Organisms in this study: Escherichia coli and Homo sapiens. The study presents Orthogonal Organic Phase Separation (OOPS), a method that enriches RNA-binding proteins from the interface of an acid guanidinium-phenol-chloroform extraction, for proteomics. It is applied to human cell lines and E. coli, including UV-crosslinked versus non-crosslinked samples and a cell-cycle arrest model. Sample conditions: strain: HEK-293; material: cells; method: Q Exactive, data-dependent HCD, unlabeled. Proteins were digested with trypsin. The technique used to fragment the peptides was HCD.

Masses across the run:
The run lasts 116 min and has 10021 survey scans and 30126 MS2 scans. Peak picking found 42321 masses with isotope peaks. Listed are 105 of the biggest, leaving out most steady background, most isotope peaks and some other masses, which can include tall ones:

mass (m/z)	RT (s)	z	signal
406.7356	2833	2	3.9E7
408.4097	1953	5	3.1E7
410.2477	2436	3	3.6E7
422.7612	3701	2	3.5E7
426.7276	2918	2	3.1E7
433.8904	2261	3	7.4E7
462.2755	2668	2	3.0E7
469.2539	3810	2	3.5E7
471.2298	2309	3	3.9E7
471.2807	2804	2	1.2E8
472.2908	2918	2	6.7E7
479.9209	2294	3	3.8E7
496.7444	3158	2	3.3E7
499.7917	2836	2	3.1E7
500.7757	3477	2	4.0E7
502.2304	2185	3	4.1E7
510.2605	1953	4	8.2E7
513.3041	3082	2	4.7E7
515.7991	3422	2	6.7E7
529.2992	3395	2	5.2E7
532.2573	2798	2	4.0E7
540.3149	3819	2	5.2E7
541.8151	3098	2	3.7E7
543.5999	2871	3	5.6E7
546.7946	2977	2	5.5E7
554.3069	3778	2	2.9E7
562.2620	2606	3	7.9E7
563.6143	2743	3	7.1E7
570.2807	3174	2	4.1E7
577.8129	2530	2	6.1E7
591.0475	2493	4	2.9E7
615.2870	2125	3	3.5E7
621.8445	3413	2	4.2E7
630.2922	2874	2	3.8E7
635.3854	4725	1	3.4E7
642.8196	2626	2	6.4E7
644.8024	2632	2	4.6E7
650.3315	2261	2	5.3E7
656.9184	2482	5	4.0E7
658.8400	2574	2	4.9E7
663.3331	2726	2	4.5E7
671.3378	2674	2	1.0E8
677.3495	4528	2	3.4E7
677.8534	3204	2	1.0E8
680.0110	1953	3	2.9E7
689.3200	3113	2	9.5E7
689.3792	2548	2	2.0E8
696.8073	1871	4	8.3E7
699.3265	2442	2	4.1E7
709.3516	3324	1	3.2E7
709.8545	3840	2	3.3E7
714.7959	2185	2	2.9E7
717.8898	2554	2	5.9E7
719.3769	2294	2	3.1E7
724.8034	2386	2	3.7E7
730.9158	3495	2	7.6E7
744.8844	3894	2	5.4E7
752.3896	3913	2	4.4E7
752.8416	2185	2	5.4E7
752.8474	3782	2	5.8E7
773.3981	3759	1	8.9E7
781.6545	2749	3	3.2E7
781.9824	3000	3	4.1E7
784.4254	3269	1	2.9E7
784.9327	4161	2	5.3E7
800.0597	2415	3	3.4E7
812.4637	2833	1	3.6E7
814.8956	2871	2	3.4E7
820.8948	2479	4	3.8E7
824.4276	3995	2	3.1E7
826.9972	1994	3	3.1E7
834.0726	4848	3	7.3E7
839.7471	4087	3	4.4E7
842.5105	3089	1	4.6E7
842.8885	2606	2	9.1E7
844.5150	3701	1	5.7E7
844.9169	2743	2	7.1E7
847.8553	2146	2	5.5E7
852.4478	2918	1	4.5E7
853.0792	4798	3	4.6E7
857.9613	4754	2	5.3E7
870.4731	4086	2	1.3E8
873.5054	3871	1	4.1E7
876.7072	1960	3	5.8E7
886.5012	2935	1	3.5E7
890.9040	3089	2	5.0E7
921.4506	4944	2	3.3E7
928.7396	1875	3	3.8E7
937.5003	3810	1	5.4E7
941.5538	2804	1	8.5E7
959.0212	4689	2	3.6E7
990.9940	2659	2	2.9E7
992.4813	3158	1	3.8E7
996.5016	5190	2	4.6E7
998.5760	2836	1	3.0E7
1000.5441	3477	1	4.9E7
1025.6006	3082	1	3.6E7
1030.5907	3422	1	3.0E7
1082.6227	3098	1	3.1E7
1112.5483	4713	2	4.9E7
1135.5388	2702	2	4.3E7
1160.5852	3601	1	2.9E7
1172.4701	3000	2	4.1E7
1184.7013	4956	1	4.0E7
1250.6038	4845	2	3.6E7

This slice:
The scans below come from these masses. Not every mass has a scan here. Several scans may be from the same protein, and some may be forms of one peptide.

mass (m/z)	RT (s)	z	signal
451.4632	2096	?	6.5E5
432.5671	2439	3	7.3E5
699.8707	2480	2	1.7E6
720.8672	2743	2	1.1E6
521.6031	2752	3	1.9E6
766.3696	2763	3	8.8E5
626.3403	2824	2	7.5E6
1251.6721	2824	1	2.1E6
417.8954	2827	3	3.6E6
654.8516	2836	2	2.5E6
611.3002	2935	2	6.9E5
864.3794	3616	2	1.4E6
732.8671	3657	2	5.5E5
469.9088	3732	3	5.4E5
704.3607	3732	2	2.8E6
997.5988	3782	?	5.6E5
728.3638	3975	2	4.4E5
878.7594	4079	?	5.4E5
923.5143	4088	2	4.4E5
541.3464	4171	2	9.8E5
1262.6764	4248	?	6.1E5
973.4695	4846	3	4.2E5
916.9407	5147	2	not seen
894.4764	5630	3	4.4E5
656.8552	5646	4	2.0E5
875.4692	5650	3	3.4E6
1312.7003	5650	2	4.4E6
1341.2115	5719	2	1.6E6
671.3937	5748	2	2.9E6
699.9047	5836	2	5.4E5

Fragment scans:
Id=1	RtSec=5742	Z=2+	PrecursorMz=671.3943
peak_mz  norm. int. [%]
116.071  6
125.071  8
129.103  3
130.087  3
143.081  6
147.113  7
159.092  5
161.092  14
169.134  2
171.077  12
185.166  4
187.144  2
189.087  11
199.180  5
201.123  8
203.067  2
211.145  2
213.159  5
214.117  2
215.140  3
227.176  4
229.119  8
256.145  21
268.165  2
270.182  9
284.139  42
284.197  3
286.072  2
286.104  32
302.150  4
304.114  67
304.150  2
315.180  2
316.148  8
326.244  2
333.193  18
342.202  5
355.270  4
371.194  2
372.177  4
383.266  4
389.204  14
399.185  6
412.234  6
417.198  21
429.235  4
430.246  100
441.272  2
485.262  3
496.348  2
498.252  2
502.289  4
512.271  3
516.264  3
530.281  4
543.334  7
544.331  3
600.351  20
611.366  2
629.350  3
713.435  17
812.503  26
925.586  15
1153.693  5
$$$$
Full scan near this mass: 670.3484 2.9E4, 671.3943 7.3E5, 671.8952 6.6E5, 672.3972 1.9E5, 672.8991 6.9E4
What each peak is: {"y1 +K": 147.113, "y2 +W": 333.193, "y3 +P": 430.246, "y4 +L": 543.334, "y5 +G": 600.351, "y6 +L": 713.435, "y7 +V": 812.503, "y8 +I": 925.586, "y10 +DL": 1153.693, "b2 +TS": 189.087, "b3 +D": 304.114, "b4 +L": 417.198, "b5 +I": 530.281, "b6 +V": 629.350, "y1-H2O": 129.103, "y1-NH3": 130.087, "y2-H2O": 315.180, "y3-H2O": 412.234, "b2-H2O": 171.077, "b3-H2O": 286.104, "b4-H2O": 399.185, "b5-H2O": 512.271, "a2": 161.092, "a4": 389.204, "a5": 502.289, "internal IV-CO": 185.166, "internal LI-CO": 199.180, "internal DL-CO": 201.123, "internal SD": 203.067, "internal LP": 211.145, "internal IV": 213.159, "internal LI": 227.176, "internal DL": 229.119, "internal PW-CO": 256.145, "internal GLP": 268.165, "internal VLG": 270.182, "internal PW": 284.139, "internal LGL": 284.197, "internal SDL": 316.148, "internal LIV": 326.244, "internal DLI": 342.202, "internal IVLG": 383.266, "internal SDLI": 429.235, "internal DLIV": 441.272, "immonium W": 159.092}
Rank 1: TSDLIVLGLPWK
Posterior probability: 99%
Close rivals: n/a

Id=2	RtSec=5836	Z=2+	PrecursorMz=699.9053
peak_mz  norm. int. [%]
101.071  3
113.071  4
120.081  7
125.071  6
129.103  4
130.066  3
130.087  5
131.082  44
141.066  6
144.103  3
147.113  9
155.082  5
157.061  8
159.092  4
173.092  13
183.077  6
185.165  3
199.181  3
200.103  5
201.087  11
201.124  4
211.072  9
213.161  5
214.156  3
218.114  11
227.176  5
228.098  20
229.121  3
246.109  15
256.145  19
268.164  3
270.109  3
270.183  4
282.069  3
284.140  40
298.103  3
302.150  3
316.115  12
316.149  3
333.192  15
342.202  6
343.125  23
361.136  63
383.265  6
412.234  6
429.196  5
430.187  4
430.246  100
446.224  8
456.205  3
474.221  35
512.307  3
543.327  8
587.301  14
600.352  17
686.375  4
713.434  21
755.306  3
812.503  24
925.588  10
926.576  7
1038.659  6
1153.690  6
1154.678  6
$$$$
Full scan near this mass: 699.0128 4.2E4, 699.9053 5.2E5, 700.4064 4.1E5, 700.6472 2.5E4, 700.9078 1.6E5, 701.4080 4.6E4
Relative to scan 1, this peptide measures about 57.02 Da heavier. The peaks in common include scan 1's y2, y3, y4, y5, y6, y7, y8 and y10. Shifted by that mass: that scan's b2 to 246.109, b3 to 361.136, b4 to 474.221, b5 to 587.301, b6 to 686.375.
What each peak is: {"y1 +K": 147.113, "y2 +W": 333.192, "y3 +P": 430.246, "y4 +L": 543.327, "y5 +G": 600.352, "y6 +L": 713.434, "y7 +V": 812.503, "y8 +I": 925.588, "y10 +DL": 1153.690, "b2 +[Carbamidomethyl]-TS": 246.109, "b3 +D": 361.136, "b4 +L": 474.221, "b5 +I": 587.301, "b6 +V": 686.375, "y1-H2O": 129.103, "y1-NH3": 130.087, "y3-H2O": 412.234, "b2-H2O": 228.098, "b3-H2O": 343.125, "b4-H2O": 456.205, "a1": 131.082, "a2": 218.114, "a4": 446.224, "internal IV-CO": 185.165, "internal LI-CO": 199.181, "internal IV": 213.161, "internal LI": 227.176, "internal PW-CO": 256.145, "internal GLP": 268.164, "internal VLG": 270.183, "internal PW": 284.140, "internal SDL": 316.149, "internal DLI": 342.202, "internal IVLG": 383.265, "immonium W": 159.092}
Rank 1: [Carbamidomethyl]-TSDLIVLGLPWK
Posterior probability: 75%
Close rivals: n/a

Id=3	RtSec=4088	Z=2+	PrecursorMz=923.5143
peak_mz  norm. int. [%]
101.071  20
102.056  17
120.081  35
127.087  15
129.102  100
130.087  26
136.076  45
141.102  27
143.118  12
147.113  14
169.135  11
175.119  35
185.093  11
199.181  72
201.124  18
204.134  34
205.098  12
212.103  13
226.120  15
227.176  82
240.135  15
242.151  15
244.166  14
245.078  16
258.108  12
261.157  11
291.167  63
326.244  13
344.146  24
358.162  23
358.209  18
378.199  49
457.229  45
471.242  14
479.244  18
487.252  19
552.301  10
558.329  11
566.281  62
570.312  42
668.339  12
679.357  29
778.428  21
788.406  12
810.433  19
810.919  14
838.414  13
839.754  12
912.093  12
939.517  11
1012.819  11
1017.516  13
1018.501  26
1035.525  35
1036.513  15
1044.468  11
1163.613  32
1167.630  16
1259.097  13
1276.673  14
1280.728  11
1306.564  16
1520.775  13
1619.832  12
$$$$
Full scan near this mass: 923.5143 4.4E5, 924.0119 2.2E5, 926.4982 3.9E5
What each peak is: nothing assigned
Rank 1: no reliable match

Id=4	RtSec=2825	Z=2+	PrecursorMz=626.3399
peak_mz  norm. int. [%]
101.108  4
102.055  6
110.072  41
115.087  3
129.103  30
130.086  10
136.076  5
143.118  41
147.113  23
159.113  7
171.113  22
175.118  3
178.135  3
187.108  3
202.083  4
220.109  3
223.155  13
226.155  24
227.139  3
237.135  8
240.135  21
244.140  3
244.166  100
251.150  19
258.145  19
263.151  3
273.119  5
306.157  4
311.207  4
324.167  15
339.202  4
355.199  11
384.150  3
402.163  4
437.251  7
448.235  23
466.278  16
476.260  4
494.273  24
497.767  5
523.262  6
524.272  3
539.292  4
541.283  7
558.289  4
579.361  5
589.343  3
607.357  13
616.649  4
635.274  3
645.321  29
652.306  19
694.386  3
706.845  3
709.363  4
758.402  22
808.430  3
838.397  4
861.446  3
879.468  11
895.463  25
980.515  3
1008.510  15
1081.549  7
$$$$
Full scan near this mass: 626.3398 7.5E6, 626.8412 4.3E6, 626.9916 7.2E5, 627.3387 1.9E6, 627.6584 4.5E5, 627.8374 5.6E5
What each peak is: {"y1 +K": 147.113, "y2 +P": 244.166, "y5 +NAE": 558.289, "y6 +S": 645.321, "y7 +I": 758.402, "y8 +H": 895.463, "y8²⁺": 448.235, "y9²⁺ +V": 497.767, "y10²⁺ +S": 541.283, "b2 +GI": 171.113, "b3 +S": 258.145, "b5 +VH": 494.273, "b6 +I": 607.357, "b7 +S": 694.386, "b8 +N": 808.430, "b9 +A": 879.468, "b10 +E": 1008.510, "y1-H2O": 129.103, "y1-NH3": 130.086, "y2-H2O": 226.155, "y2-NH3": 227.139, "y3-H2O": 355.199, "b3-H2O": 240.135, "b4-H2O": 339.202, "b5-H2O": 476.260, "b6-H2O": 589.343, "a2": 143.118, "a5": 466.278, "a6": 579.361, "a10": 980.515, "internal SV-CO": 159.113, "internal SV": 187.108, "internal SN": 202.083, "internal HI-CO": 223.155, "internal VH": 237.135, "internal HI": 251.150, "internal SNA": 273.119, "internal SVH-H2O": 306.157, "internal SVH": 324.167, "internal SNAE": 402.163, "internal ISVH": 437.251, "immonium K": 101.108, "immonium E": 102.055, "immonium H": 110.072}
Rank 1: GISVHISNAEPK
Posterior probability: 99%
Close rivals: n/a

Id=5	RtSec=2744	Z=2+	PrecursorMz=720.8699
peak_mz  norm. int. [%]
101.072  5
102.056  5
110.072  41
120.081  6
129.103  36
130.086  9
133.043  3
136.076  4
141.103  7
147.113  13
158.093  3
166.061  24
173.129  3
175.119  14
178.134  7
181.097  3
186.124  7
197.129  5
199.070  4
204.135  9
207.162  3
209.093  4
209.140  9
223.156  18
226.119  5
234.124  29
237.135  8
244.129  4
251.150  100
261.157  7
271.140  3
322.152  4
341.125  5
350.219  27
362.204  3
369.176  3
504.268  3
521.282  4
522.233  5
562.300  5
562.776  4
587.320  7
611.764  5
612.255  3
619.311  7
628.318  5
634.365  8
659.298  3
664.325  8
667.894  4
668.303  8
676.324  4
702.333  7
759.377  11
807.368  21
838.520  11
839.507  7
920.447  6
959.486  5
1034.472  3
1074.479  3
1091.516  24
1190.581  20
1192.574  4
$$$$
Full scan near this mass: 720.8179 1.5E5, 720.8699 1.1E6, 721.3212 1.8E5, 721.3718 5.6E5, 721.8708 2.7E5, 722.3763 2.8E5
What each peak is: {"y1 +K": 147.113, "y2 +N": 261.157, "y3 +T": 362.204, "y4 +C[Carbamidomethyl]": 522.233, "y7 +SPT": 807.368, "y8 +I": 920.447, "y10 +GN": 1091.516, "y11 +V": 1190.581, "y12²⁺ +H": 664.325, "b2 +LH": 251.150, "b3 +V": 350.219, "b5 +GN": 521.282, "b6 +I": 634.365, "y1-H2O": 129.103, "y1-NH3": 130.086, "y2-NH3": 244.129, "y10-NH3": 1074.479, "a2": 223.156, "internal HV-CO": 209.140, "internal HV": 237.135, "internal VGN": 271.140, "immonium H": 110.072, "immonium C(cam)": 133.043}
Rank 1: LHVGNISPTC[Carbamidomethyl]TNK
Posterior probability: 99%
Close rivals: n/a

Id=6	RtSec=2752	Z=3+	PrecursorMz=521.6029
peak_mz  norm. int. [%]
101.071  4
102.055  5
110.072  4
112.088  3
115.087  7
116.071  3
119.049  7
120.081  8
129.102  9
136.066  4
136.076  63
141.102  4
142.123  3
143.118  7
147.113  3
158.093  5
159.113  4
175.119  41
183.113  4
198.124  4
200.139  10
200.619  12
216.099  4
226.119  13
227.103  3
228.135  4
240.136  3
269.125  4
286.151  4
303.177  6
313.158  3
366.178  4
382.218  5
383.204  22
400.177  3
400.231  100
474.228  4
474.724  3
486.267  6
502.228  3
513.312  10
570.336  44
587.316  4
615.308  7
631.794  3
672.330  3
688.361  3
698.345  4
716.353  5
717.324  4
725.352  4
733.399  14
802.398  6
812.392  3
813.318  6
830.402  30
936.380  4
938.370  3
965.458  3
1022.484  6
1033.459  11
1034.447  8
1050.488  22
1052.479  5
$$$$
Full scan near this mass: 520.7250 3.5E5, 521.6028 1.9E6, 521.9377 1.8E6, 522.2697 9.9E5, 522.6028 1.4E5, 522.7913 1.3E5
What each peak is: {"y1 +R": 175.119, "y2 +Q": 303.177, "y3 +P": 400.231, "y3²⁺": 200.619, "y4 +I": 513.312, "y5 +G": 570.336, "y6 +Y": 733.399, "y12²⁺": 725.352, "b4": 486.267, "b5 +E": 615.308, "b6 +T": 716.353, "b7 +N": 830.402, "b9 +YG": 1050.488, "y1-NH3": 158.093, "y2-NH3": 286.151, "y3-H2O": 382.218, "y3-NH3": 383.204, "b6-H2O": 698.345, "b7-H2O": 812.392, "b9-NH3": 1033.459, "a5": 587.316, "a6": 688.361, "a9": 1022.484, "internal PQ-CO": 198.124, "internal TN": 216.099, "internal PQ": 226.119, "internal TRDE": 502.228, "immonium Q": 101.071, "immonium E": 102.055, "immonium R-NH3": 112.088, "immonium Y": 136.076}
Rank 1: LTRDETNYGIPQR
Posterior probability: 99%
Close rivals: n/a

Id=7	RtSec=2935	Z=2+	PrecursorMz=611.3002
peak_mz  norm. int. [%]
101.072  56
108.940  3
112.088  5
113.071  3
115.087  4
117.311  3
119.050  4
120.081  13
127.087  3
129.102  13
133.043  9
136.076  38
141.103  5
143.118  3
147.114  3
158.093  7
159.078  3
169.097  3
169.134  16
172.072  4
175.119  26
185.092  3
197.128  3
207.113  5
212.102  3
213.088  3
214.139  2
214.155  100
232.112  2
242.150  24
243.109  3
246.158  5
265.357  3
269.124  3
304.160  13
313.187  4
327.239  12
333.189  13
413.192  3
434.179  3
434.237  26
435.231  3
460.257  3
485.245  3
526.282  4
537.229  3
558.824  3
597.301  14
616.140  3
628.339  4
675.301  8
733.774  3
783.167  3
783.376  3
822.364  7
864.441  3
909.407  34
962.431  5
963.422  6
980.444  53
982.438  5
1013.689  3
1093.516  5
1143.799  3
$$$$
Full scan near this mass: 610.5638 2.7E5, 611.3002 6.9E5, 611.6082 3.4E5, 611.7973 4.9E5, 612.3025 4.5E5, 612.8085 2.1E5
What each peak is: nothing assigned
Rank 1: no peptide assigned

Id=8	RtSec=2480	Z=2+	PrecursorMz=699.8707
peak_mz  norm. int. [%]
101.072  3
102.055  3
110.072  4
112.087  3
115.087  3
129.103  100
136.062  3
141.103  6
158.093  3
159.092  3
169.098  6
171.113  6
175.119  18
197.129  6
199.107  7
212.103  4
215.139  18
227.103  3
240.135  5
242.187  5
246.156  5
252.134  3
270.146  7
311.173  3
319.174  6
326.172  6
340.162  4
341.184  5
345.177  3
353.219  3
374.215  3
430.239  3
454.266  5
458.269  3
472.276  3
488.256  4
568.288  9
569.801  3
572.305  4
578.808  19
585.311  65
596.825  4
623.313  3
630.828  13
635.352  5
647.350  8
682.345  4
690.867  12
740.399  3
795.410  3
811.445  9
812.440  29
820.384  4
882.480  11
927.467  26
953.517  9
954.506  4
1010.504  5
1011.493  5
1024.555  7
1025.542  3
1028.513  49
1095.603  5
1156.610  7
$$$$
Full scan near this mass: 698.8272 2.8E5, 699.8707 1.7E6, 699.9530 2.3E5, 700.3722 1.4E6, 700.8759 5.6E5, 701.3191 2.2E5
What each peak is: {"y1 +R": 175.119, "y2 +A": 246.156, "y3 +Q": 374.215, "y4 +N": 488.256, "y5 +P": 585.311, "y7 +NL": 812.440, "y8 +D": 927.467, "y9 +T": 1028.513, "y10 +K": 1156.610, "y10²⁺": 578.808, "y11²⁺ +L": 635.352, "b4": 472.276, "y1-NH3": 158.093, "y5-NH3": 568.288, "y6-NH3²⁺": 341.184, "y7-NH3": 795.410, "y9-H2O": 1010.504, "y9-NH3": 1011.493, "y10-H2O²⁺": 569.801, "b3-H2O": 353.219, "b4-H2O": 454.266, "a1": 102.055, "a2": 215.139, "parent-H2O²⁺": 690.867, "internal PN": 212.103, "internal LK": 242.187, "internal PNQ": 340.162, "internal KTD": 345.177, "immonium Q": 101.072, "immonium R-NH3": 112.087}
Rank 1: ELKTDNLPNQAR
Posterior probability: 99%
Close rivals: n/a

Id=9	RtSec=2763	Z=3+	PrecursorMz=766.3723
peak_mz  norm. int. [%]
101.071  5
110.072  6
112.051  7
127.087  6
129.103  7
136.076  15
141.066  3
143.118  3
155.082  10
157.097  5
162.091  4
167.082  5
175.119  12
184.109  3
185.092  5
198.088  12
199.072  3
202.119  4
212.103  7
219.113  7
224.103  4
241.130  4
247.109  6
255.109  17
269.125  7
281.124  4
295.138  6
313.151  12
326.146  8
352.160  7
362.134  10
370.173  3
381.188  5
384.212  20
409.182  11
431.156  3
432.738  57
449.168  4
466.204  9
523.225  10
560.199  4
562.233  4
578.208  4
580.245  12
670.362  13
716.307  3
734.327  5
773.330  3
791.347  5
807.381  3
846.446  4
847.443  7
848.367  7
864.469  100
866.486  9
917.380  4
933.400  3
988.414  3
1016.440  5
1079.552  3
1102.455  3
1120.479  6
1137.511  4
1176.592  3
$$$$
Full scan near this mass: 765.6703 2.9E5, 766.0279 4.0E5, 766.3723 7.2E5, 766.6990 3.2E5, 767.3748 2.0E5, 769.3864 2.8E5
What each peak is: {"y1 +R": 175.119, "y10": 1137.511, "y13²⁺ +C[Carbamidomethyl]GI": 734.327, "y10-NH3": 1120.479}
Rank 1: TLWIWEC[Carbamidomethyl]GITAKGC[Carbamidomethyl]GDLC[Carbamidomethyl]R isolated at M+1
Posterior probability: 45%
Close rivals: KYEM[Oxidation]FAQTLQQSRGFGSFR, 15%

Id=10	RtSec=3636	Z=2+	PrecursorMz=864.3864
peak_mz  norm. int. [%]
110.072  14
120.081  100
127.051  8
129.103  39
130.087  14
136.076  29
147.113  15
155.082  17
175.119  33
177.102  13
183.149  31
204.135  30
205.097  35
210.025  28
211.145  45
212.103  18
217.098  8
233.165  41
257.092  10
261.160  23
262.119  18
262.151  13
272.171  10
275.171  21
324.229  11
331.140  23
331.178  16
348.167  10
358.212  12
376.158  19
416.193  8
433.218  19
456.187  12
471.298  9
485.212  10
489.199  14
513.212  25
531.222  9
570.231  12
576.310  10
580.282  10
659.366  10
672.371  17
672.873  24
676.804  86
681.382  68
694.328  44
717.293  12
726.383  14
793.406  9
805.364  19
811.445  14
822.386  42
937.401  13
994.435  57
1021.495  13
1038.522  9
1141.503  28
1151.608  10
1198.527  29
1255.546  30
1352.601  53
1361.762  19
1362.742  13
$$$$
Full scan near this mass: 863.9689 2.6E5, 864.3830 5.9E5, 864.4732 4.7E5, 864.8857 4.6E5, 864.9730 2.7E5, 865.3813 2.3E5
What each peak is: {"y1 +R": 175.119, "y2 +S": 262.151, "y4 +GN": 433.218, "y5 +F": 580.282, "y7 +GG": 694.328, "y8 +Q": 822.386, "y10 +GN[Deamidated]": 994.435, "y11 +F": 1141.503, "y12 +G": 1198.527, "y13 +G": 1255.546, "y14 +P": 1352.601, "y14²⁺": 676.804, "b2 +FG": 205.097, "b3 +G": 262.119, "b4 +N": 376.158, "y4-NH3": 416.193, "y8-NH3": 805.364, "b5-NH3": 456.187, "b6-NH3": 513.212, "b7-NH3": 570.231, "b8-NH3": 717.293, "a2": 177.102, "a4": 348.167, "internal PG": 155.082, "internal NP": 212.103, "internal PGGFGN[Deamidated]": 531.222, "immonium F": 120.081}
Rank 1: FGGNPGGFGN[Deamidated]QGGFGNSR
Posterior probability: 99%
Close rivals: n/a

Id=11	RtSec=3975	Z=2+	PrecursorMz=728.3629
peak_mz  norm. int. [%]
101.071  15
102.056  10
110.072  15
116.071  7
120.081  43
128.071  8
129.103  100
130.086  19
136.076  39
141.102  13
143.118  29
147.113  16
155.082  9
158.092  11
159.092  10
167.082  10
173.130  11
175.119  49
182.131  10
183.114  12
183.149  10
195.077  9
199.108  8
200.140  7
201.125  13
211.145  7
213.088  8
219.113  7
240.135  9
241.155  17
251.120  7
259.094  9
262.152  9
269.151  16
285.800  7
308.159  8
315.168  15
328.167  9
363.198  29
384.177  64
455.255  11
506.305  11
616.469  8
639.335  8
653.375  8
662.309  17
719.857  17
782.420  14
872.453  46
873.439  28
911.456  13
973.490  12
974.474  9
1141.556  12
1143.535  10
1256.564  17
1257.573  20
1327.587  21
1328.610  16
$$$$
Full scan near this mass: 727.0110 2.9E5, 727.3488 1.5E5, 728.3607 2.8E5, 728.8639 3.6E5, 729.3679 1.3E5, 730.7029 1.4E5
What each peak is: {"y1 +R": 175.119, "y4 +LAF": 506.305, "y5 +F": 653.375, "y6 +E": 782.420, "y7 +E": 911.456, "y9 +TE": 1141.556, "y10 +D": 1256.564, "b2 +KA": 200.140, "b3 +D": 315.168, "y1-NH3": 158.092, "b2-H2O": 182.131, "b2-NH3": 183.114, "parent-NH3²⁺": 719.857, "immonium E": 102.056, "immonium F": 120.081, "y10 iso1": 1257.573}
Rank 1: KADTEEEFLAFR
Posterior probability: 99%
Close rivals: n/a

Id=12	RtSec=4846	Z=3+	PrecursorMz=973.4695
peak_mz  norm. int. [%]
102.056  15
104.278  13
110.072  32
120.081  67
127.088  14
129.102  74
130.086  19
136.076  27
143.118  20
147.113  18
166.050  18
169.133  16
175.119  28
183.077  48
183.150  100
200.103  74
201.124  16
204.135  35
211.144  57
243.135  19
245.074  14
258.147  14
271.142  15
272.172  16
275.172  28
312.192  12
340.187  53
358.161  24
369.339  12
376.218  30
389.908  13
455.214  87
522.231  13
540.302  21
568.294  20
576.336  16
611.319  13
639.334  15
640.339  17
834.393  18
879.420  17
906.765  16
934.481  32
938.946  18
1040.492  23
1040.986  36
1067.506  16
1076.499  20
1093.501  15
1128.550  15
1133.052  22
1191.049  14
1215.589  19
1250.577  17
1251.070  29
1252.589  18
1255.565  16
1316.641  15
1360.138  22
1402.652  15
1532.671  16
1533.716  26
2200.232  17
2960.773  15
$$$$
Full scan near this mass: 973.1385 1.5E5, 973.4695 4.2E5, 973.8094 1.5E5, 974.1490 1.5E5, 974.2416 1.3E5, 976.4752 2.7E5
What each peak is: nothing assigned
Rank 1: not identified

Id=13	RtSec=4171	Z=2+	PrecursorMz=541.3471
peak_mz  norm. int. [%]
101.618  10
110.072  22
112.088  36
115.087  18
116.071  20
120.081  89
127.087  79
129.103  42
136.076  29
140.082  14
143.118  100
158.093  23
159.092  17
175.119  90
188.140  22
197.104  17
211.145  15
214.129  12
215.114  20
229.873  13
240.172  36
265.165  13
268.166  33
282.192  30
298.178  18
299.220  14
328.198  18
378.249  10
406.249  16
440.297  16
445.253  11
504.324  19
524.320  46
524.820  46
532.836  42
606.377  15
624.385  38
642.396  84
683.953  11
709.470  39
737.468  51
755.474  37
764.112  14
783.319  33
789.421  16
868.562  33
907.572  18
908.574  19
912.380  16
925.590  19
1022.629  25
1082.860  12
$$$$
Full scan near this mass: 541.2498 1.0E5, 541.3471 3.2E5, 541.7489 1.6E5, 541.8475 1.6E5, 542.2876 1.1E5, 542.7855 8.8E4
What each peak is: {"y1 +R": 175.119, "y5": 642.396, "y6 +L": 755.474, "y7 +L": 868.562, "y8 +G": 925.590, "b2 +RG": 214.129, "b4 +LL": 440.297, "b8": 907.572, "y1-NH3": 158.093, "y5-H2O": 624.385, "y6-H2O": 737.468, "b2-NH3": 197.104, "a3": 299.220, "parent-NH3²⁺": 532.836, "immonium R-NH3": 112.088, "b8 iso1": 908.574}
Rank 1: RGLLEKPLR
Posterior probability: 99%
Close rivals: n/a

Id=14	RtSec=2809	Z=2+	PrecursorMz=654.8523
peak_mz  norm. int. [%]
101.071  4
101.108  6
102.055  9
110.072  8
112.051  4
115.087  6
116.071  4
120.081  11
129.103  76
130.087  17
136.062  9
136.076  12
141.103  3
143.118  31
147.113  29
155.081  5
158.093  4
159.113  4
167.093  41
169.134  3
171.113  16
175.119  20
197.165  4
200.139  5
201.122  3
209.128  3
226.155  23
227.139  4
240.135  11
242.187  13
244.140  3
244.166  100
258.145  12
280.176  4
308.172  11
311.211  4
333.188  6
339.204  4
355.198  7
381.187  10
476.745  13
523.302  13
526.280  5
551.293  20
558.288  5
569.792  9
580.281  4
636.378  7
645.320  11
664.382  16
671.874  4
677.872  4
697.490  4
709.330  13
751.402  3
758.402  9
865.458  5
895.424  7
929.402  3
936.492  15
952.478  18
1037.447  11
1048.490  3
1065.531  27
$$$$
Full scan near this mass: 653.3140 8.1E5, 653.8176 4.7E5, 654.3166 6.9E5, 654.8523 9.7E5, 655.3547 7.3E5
Relative to scan 4, the neutral mass is about 57.02 Da heavier. Shared peaks include scan 4's b2, b3, y1, y2, y5, y6 and y7. Shifted by that mass: scan 4's b5 to 551.293, b6 to 664.382, b7 to 751.402, b8 to 865.458, b9 to 936.492.
What each peak is: {"y1 +K": 147.113, "y2 +P": 244.166, "y5 +NAE": 558.288, "y6 +S": 645.320, "y7 +I": 758.402, "y8 +H[Carbamidomethyl]": 952.478, "y8²⁺": 476.745, "y9²⁺ +V": 526.280, "y10²⁺ +S": 569.792, "b2 +GI": 171.113, "b3 +S": 258.145, "b5 +VH[Carbamidomethyl]": 551.293, "b6 +I": 664.382, "b7 +S": 751.402, "b8 +N": 865.458, "b9 +A": 936.492, "b10 +E": 1065.531, "y1-H2O": 129.103, "y1-NH3": 130.087, "y2-H2O": 226.155, "y2-NH3": 227.139, "y3-H2O": 355.198, "b3-H2O": 240.135, "b4-H2O": 339.204, "a2": 143.118, "a5": 523.302, "a6": 636.378, "internal IS": 201.122, "internal H[Carbamidomethyl]I-CO": 280.176, "internal H[Carbamidomethyl]I": 308.172, "internal SVH[Carbamidomethyl]": 381.187, "immonium K": 101.108, "immonium E": 102.055, "immonium H": 110.072}
Rank 1: GISVH[Carbamidomethyl]ISNAEPK
Posterior probability: 90%
Close rivals: n/a

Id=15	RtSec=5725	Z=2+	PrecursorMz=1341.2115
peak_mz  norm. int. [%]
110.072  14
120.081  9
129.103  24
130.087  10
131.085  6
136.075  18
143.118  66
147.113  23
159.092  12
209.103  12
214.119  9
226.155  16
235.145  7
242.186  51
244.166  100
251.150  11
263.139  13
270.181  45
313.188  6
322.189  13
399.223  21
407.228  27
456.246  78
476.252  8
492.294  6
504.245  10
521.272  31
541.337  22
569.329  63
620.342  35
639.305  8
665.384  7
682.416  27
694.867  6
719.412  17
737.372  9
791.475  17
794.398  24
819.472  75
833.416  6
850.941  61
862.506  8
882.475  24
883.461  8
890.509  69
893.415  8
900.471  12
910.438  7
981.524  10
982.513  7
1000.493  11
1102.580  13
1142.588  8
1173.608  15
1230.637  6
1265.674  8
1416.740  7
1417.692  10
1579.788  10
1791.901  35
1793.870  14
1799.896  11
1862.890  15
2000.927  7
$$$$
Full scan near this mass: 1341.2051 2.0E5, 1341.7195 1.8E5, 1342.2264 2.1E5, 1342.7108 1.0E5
What each peak is: {"y1 +K": 147.113, "y2 +P": 244.166, "y3 +Y": 407.228, "y4 +N": 521.272, "y5 +V": 620.342, "y6 +V": 719.412, "y7 +Y": 882.475, "y8 +V": 981.524, "y11 +GNL": 1265.674, "y16": 1791.901, "y18²⁺ +HA": 1000.493, "b2 +[Carbamidomethyl]-LV": 270.181, "b3 +E": 399.223, "b4 +G": 456.246, "b5 +I": 569.329, "b6 +L": 682.416, "b7 +H": 819.472, "b8 +A": 890.509, "b10 +PD": 1102.580, "b11 +A": 1173.608, "b12 +G": 1230.637, "b13 +W": 1416.740, "b14²⁺ +G": 737.372, "b15²⁺ +N": 794.398, "b16²⁺ +L": 850.941, "b17²⁺ +V": 900.471, "y1-H2O": 129.103, "y1-NH3": 130.087, "y2-H2O": 226.155, "y4-NH3": 504.245, "a1": 143.118, "a2": 242.186, "a5": 541.337, "a7": 791.475, "internal HA": 209.103, "internal VN": 214.119, "internal VY-CO": 235.145, "internal LH": 251.150, "internal VY": 263.139, "internal VVN": 313.188, "internal LHA": 322.189, "internal YVVN": 476.252, "immonium H": 110.072, "immonium Y": 136.075, "immonium W": 159.092}
Rank 1: [Carbamidomethyl]-LVEGILHAPDAGWGNLVYVVNYPK
Posterior probability: 70%
Close rivals: n/a

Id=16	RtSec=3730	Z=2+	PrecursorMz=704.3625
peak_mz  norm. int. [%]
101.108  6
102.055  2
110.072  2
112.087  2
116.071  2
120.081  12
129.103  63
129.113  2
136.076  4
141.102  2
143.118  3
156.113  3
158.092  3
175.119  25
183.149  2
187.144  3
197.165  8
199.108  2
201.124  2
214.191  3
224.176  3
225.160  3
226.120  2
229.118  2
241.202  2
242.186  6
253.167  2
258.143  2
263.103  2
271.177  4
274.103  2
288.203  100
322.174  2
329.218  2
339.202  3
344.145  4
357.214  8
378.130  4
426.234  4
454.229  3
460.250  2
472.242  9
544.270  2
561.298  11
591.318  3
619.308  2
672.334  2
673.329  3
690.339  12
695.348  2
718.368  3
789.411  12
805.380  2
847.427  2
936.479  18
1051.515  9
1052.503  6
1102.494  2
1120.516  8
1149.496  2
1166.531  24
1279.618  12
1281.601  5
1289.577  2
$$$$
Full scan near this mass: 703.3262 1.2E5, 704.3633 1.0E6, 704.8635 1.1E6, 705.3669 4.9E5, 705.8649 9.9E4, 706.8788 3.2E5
What each peak is: {"y1 +R": 175.119, "y2 +I": 288.203, "y4 +GD": 460.250, "y5 +T": 561.298, "y6 +E": 690.339, "y7 +V": 789.411, "y8 +F": 936.479, "y9 +D": 1051.515, "y10 +D": 1166.531, "y11 +L": 1279.618, "b2 +KL": 242.186, "b3 +D": 357.214, "b4 +D": 472.242, "b5 +F": 619.308, "b7 +VE": 847.427, "b10 +TGD": 1120.516, "y1-NH3": 158.092, "y2-NH3": 271.177, "y5-NH3": 544.270, "y6-H2O": 672.334, "y10-NH3": 1149.496, "b2-H2O": 224.176, "b2-NH3": 225.160, "b3-H2O": 339.202, "b4-H2O": 454.229, "b10-H2O": 1102.494, "a1": 101.108, "a2": 214.191, "a3": 329.218, "a5": 591.318, "parent-H2O²⁺": 695.348, "internal LD-CO": 201.124, "internal LD": 229.118, "internal DF": 263.103, "internal TGD": 274.103, "internal LDD": 344.145, "internal DDF": 378.130, "immonium E": 102.055, "immonium R-NH3": 112.087, "immonium F": 120.081, "immonium R": 129.113}
Rank 1: KLDDFVETGDIR
Posterior probability: 99%
Close rivals: n/a

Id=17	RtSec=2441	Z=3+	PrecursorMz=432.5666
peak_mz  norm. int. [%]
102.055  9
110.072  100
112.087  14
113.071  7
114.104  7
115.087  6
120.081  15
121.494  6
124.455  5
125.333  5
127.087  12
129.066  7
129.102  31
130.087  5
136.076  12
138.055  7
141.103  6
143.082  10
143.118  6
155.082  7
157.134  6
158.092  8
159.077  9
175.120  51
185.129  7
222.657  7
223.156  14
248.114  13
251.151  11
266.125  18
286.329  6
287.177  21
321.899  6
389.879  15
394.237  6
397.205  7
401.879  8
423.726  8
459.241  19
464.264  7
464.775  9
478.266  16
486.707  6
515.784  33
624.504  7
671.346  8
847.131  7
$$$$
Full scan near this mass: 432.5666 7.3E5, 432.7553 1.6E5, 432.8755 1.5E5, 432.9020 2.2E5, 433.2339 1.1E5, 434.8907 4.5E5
What each peak is: {"y1 +R": 175.120, "y3²⁺ +LR": 222.657, "y4²⁺ +E": 287.177, "y7²⁺ +SAD": 423.726, "y8²⁺ +A": 459.241, "y9²⁺ +L": 515.784, "y10³⁺ +H": 389.879, "b2 +GA": 129.066, "b3 +H": 266.125, "y1-NH3": 158.092, "y5-NH3": 671.346, "b3-H2O": 248.114, "internal LA-CO": 157.134, "internal AS": 159.077, "internal LA": 185.129, "internal HL-CO": 223.156, "internal HL": 251.151, "immonium E": 102.055, "immonium H": 110.072, "immonium R-NH3": 112.087}
Rank 1: GAHLASADELRR
Posterior probability: 99%
Close rivals: n/a

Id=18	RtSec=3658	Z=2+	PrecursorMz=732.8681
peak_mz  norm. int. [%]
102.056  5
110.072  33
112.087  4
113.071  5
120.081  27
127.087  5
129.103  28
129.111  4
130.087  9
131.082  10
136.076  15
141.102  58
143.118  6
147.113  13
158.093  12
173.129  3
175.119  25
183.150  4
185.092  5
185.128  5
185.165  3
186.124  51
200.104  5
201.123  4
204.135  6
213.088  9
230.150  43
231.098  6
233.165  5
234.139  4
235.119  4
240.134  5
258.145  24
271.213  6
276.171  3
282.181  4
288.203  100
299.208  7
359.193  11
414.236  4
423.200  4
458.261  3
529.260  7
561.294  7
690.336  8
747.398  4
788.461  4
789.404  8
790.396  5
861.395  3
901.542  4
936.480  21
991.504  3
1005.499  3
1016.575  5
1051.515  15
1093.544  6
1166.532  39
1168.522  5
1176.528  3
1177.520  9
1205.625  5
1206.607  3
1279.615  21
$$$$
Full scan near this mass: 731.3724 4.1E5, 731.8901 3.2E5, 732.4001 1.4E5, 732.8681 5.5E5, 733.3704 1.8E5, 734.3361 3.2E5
Against scan 16, this peptide measures about 57.01 Da heavier. Shared peaks include that scan's y2, y5, y6, y7, y8, y9, y10 and y11. Shifted by that mass: that scan's b3 to 414.236, b4 to 529.260, b10 to 1177.520.
What each peak is: {"y1 +R": 175.119, "y2 +I": 288.203, "y5 +TGD": 561.294, "y6 +E": 690.336, "y7 +V": 789.404, "y8 +F": 936.480, "y9 +D": 1051.515, "y10 +D": 1166.532, "y11 +L": 1279.615, "b2 +K[Carbamidomethyl]L": 299.208, "b3 +D": 414.236, "b4 +D": 529.260, "b8": 1005.499, "b10 +GD": 1177.520, "y1-NH3": 158.093, "b2-NH3": 282.181, "a2": 271.213, "internal ET-H2O": 213.088, "internal ET": 231.098, "immonium E": 102.056, "immonium R-NH3": 112.087, "immonium F": 120.081}
Rank 1: K[Carbamidomethyl]LDDFVETGDIR
Posterior probability: 65%
Close rivals: [Carbamidomethyl]-KLDDFVETGDIR, 25%

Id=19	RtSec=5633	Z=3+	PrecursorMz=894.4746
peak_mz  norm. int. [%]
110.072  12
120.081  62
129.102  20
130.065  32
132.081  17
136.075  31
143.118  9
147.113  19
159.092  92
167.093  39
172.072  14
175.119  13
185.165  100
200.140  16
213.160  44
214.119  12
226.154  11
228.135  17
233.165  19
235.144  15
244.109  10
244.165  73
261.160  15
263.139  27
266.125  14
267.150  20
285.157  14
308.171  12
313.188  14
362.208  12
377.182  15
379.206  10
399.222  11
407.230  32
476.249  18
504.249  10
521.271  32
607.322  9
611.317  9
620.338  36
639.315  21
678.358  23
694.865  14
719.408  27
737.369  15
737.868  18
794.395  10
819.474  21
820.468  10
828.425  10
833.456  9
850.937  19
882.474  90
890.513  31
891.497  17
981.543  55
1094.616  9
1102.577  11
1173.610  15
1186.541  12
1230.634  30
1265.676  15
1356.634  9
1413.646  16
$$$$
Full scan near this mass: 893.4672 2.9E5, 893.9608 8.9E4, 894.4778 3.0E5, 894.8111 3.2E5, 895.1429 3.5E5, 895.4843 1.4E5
What each peak is: {"y1 +K": 147.113, "y2 +P": 244.165, "y3 +Y": 407.230, "y4 +N": 521.271, "y5 +V": 620.338, "y6 +V": 719.408, "y7 +Y": 882.474, "y8 +V": 981.543, "y9 +L": 1094.616, "y11 +GN": 1265.676, "b2 +LV": 213.160, "b4 +EG": 399.222, "b7 +ILH[Carbamidomethyl]": 819.474, "b8 +A": 890.513, "b10 +PD": 1102.577, "b11 +A": 1173.610, "b12 +G": 1230.634, "b14²⁺ +WG": 737.369, "b15²⁺ +N": 794.395, "b16²⁺ +L": 850.937, "y1-H2O": 129.102, "y2-H2O": 226.154, "y4-NH3": 504.249, "a2": 185.165, "internal GN": 172.072, "internal NL-CO": 200.140, "internal VN": 214.119, "internal NL": 228.135, "internal VY-CO": 235.144, "internal GW": 244.109, "internal VY": 263.139, "internal H[Carbamidomethyl]A": 266.125, "internal GNL": 285.157, "internal LH[Carbamidomethyl]": 308.171, "internal VVN": 313.188, "internal VYV": 362.208, "internal VNY": 377.182, "internal LH[Carbamidomethyl]A": 379.206, "internal YVVN": 476.249, "immonium H": 110.072, "immonium Y": 136.075, "immonium W": 159.092, "b14²⁺ iso1": 737.868}
Rank 1: LVEGILH[Carbamidomethyl]APDAGWGNLVYVVNYPK
Posterior probability: 55%
Close rivals: LVE[Carbamidomethyl]GILHAPDAGWGNLVYVVNYPK, 15%

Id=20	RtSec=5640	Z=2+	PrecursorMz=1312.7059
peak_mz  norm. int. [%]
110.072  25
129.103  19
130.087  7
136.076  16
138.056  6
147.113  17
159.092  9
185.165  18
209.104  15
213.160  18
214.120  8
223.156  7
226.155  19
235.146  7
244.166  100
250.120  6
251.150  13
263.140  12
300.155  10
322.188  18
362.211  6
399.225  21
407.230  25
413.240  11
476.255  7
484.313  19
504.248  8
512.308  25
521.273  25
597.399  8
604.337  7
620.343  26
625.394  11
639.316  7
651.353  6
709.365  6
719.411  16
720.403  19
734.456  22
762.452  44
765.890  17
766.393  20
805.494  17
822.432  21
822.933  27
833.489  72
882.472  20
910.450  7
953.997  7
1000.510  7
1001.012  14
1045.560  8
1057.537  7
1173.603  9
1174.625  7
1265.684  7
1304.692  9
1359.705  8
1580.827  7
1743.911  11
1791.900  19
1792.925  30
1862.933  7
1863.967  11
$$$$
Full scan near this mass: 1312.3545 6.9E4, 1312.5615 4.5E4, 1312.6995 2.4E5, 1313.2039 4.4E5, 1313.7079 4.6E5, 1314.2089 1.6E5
What each peak is: {"y1 +K": 147.113, "y2 +P": 244.166, "y3 +Y": 407.230, "y4 +N": 521.273, "y5 +V": 620.343, "y6 +V": 719.411, "y7 +Y": 882.472, "y11": 1265.684, "y16": 1791.900, "y17 +A": 1862.933, "y18²⁺ +H": 1000.510, "b2 +LV": 213.160, "b4 +EG": 399.225, "b5 +I": 512.308, "b6 +L": 625.394, "b7 +H": 762.452, "b8 +A": 833.489, "b10 +PD": 1045.560, "b13 +AGW": 1359.705, "b15²⁺ +GN": 765.890, "b16²⁺ +L": 822.432, "y1-H2O": 129.103, "y1-NH3": 130.087, "y2-H2O": 226.155, "y4-NH3": 504.248, "a2": 185.165, "a5": 484.313, "a6": 597.399, "a7": 734.456, "a8": 805.494, "internal HA": 209.104, "internal VN": 214.120, "internal LH-CO": 223.156, "internal VY-CO": 235.146, "internal LH": 251.150, "internal VY": 263.140, "internal EGI": 300.155, "internal LHA": 322.188, "internal VYV": 362.211, "internal EGIL": 413.240, "immonium H": 110.072, "immonium Y": 136.076, "immonium W": 159.092, "b15²⁺ iso1": 766.393, "b16²⁺ iso1": 822.933, "y18²⁺ iso1": 1001.012}
Rank 1: LVEGILHAPDAGWGNLVYVVNYPK
Posterior probability: 99%
Close rivals: n/a

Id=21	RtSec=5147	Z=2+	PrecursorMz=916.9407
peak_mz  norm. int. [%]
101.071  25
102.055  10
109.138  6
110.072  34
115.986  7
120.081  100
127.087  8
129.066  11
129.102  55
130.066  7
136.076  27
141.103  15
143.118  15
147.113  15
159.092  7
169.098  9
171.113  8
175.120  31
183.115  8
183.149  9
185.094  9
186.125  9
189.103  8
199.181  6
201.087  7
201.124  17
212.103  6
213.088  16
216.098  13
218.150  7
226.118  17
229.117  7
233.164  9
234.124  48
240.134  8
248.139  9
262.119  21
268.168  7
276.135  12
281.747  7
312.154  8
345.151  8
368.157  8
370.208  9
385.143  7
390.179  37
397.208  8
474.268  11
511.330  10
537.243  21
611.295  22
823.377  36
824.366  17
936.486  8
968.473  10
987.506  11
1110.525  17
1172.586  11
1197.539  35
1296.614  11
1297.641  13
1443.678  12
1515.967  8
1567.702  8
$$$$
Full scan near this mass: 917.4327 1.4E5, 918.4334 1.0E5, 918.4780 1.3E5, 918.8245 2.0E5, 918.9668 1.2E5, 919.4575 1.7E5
What each peak is: {"y1 +R": 175.120, "y4 +IC[Carbamidomethyl]Y": 611.295, "y6 +PD": 823.377, "y9 +SSL": 1110.525, "y10 +S": 1197.539, "y11 +V": 1296.614, "y12 +F": 1443.678, "b2 +[Carbamidomethyl]-GF": 262.119, "b3 +Q": 390.179, "b4 +F": 537.243, "a2": 234.124, "internal PD-CO": 185.094, "internal SL": 201.124, "internal PD": 213.088, "internal DI": 229.117, "internal FQ-CO": 248.139, "internal FQ": 276.135, "immonium Q": 101.071, "immonium F": 120.081, "immonium Y": 136.076}
Rank 1: [Carbamidomethyl]-GFQFVSSSLPDIC[Carbamidomethyl]YR
Posterior probability: 75%
Close rivals: n/a

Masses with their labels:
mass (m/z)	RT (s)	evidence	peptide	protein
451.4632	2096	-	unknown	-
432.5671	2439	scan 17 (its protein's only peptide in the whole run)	GAHLASADELRR	SUSD5 (rests on one peptide)
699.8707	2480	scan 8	ELKTDNLPNQAR	PTBP3
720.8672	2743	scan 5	LHVGNISPTC[Carbamidomethyl]TNK	RBM4
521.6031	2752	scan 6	LTRDETNYGIPQR	RACK1
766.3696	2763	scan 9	TLWIWEC[Carbamidomethyl]GITAKGC[Carbamidomethyl]GDLC[Carbamidomethyl]R isolated at M+1 (only a guess)	RNH1, if the peptide is right
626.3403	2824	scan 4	GISVHISNAEPK	TARDBP
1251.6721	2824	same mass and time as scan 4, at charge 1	GISVHISNAEPK	TARDBP
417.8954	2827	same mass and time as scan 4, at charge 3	GISVHISNAEPK	TARDBP
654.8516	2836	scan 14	GISVH[Carbamidomethyl]ISNAEPK	TARDBP
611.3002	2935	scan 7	unknown	-
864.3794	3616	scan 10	FGGNPGGFGN[Deamidated]QGGFGNSR	TARDBP
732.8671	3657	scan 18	K[Carbamidomethyl]LDDFVETGDIR (site uncertain)	SCARB2
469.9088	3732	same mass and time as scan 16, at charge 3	KLDDFVETGDIR	SCARB2
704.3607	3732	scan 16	KLDDFVETGDIR	SCARB2
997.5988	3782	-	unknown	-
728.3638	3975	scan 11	KADTEEEFLAFR	MKI67
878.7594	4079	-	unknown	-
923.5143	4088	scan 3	unknown	-
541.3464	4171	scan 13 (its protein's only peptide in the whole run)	RGLLEKPLR	EVC (rests on one peptide)
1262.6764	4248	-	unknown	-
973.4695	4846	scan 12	unknown	-
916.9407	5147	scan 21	[Carbamidomethyl]-GFQFVSSSLPDIC[Carbamidomethyl]YR (uncertain)	CNBP, if the peptide is right
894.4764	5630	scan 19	LVEGILH[Carbamidomethyl]APDAGWGNLVYVVNYPK (uncertain)	TARDBP, if the peptide is right
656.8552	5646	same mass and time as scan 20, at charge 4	LVEGILHAPDAGWGNLVYVVNYPK	TARDBP
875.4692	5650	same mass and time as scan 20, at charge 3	LVEGILHAPDAGWGNLVYVVNYPK	TARDBP
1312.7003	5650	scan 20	LVEGILHAPDAGWGNLVYVVNYPK	TARDBP
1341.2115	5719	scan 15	[Carbamidomethyl]-LVEGILHAPDAGWGNLVYVVNYPK (uncertain)	TARDBP, if the peptide is right
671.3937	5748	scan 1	TSDLIVLGLPWK	TARDBP
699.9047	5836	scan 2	[Carbamidomethyl]-TSDLIVLGLPWK (uncertain)	TARDBP, if the peptide is right

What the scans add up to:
- Scans 1, 4, 10, 14 and 20: 4 peptides of TAR DNA-binding protein 43 (TARDBP, Q13148, Homo sapiens). These scans cover residues 56-79, 103-114, 252-263 and 276-293 of its 414 residues. Scans 2, 15 and 19 may belong here too.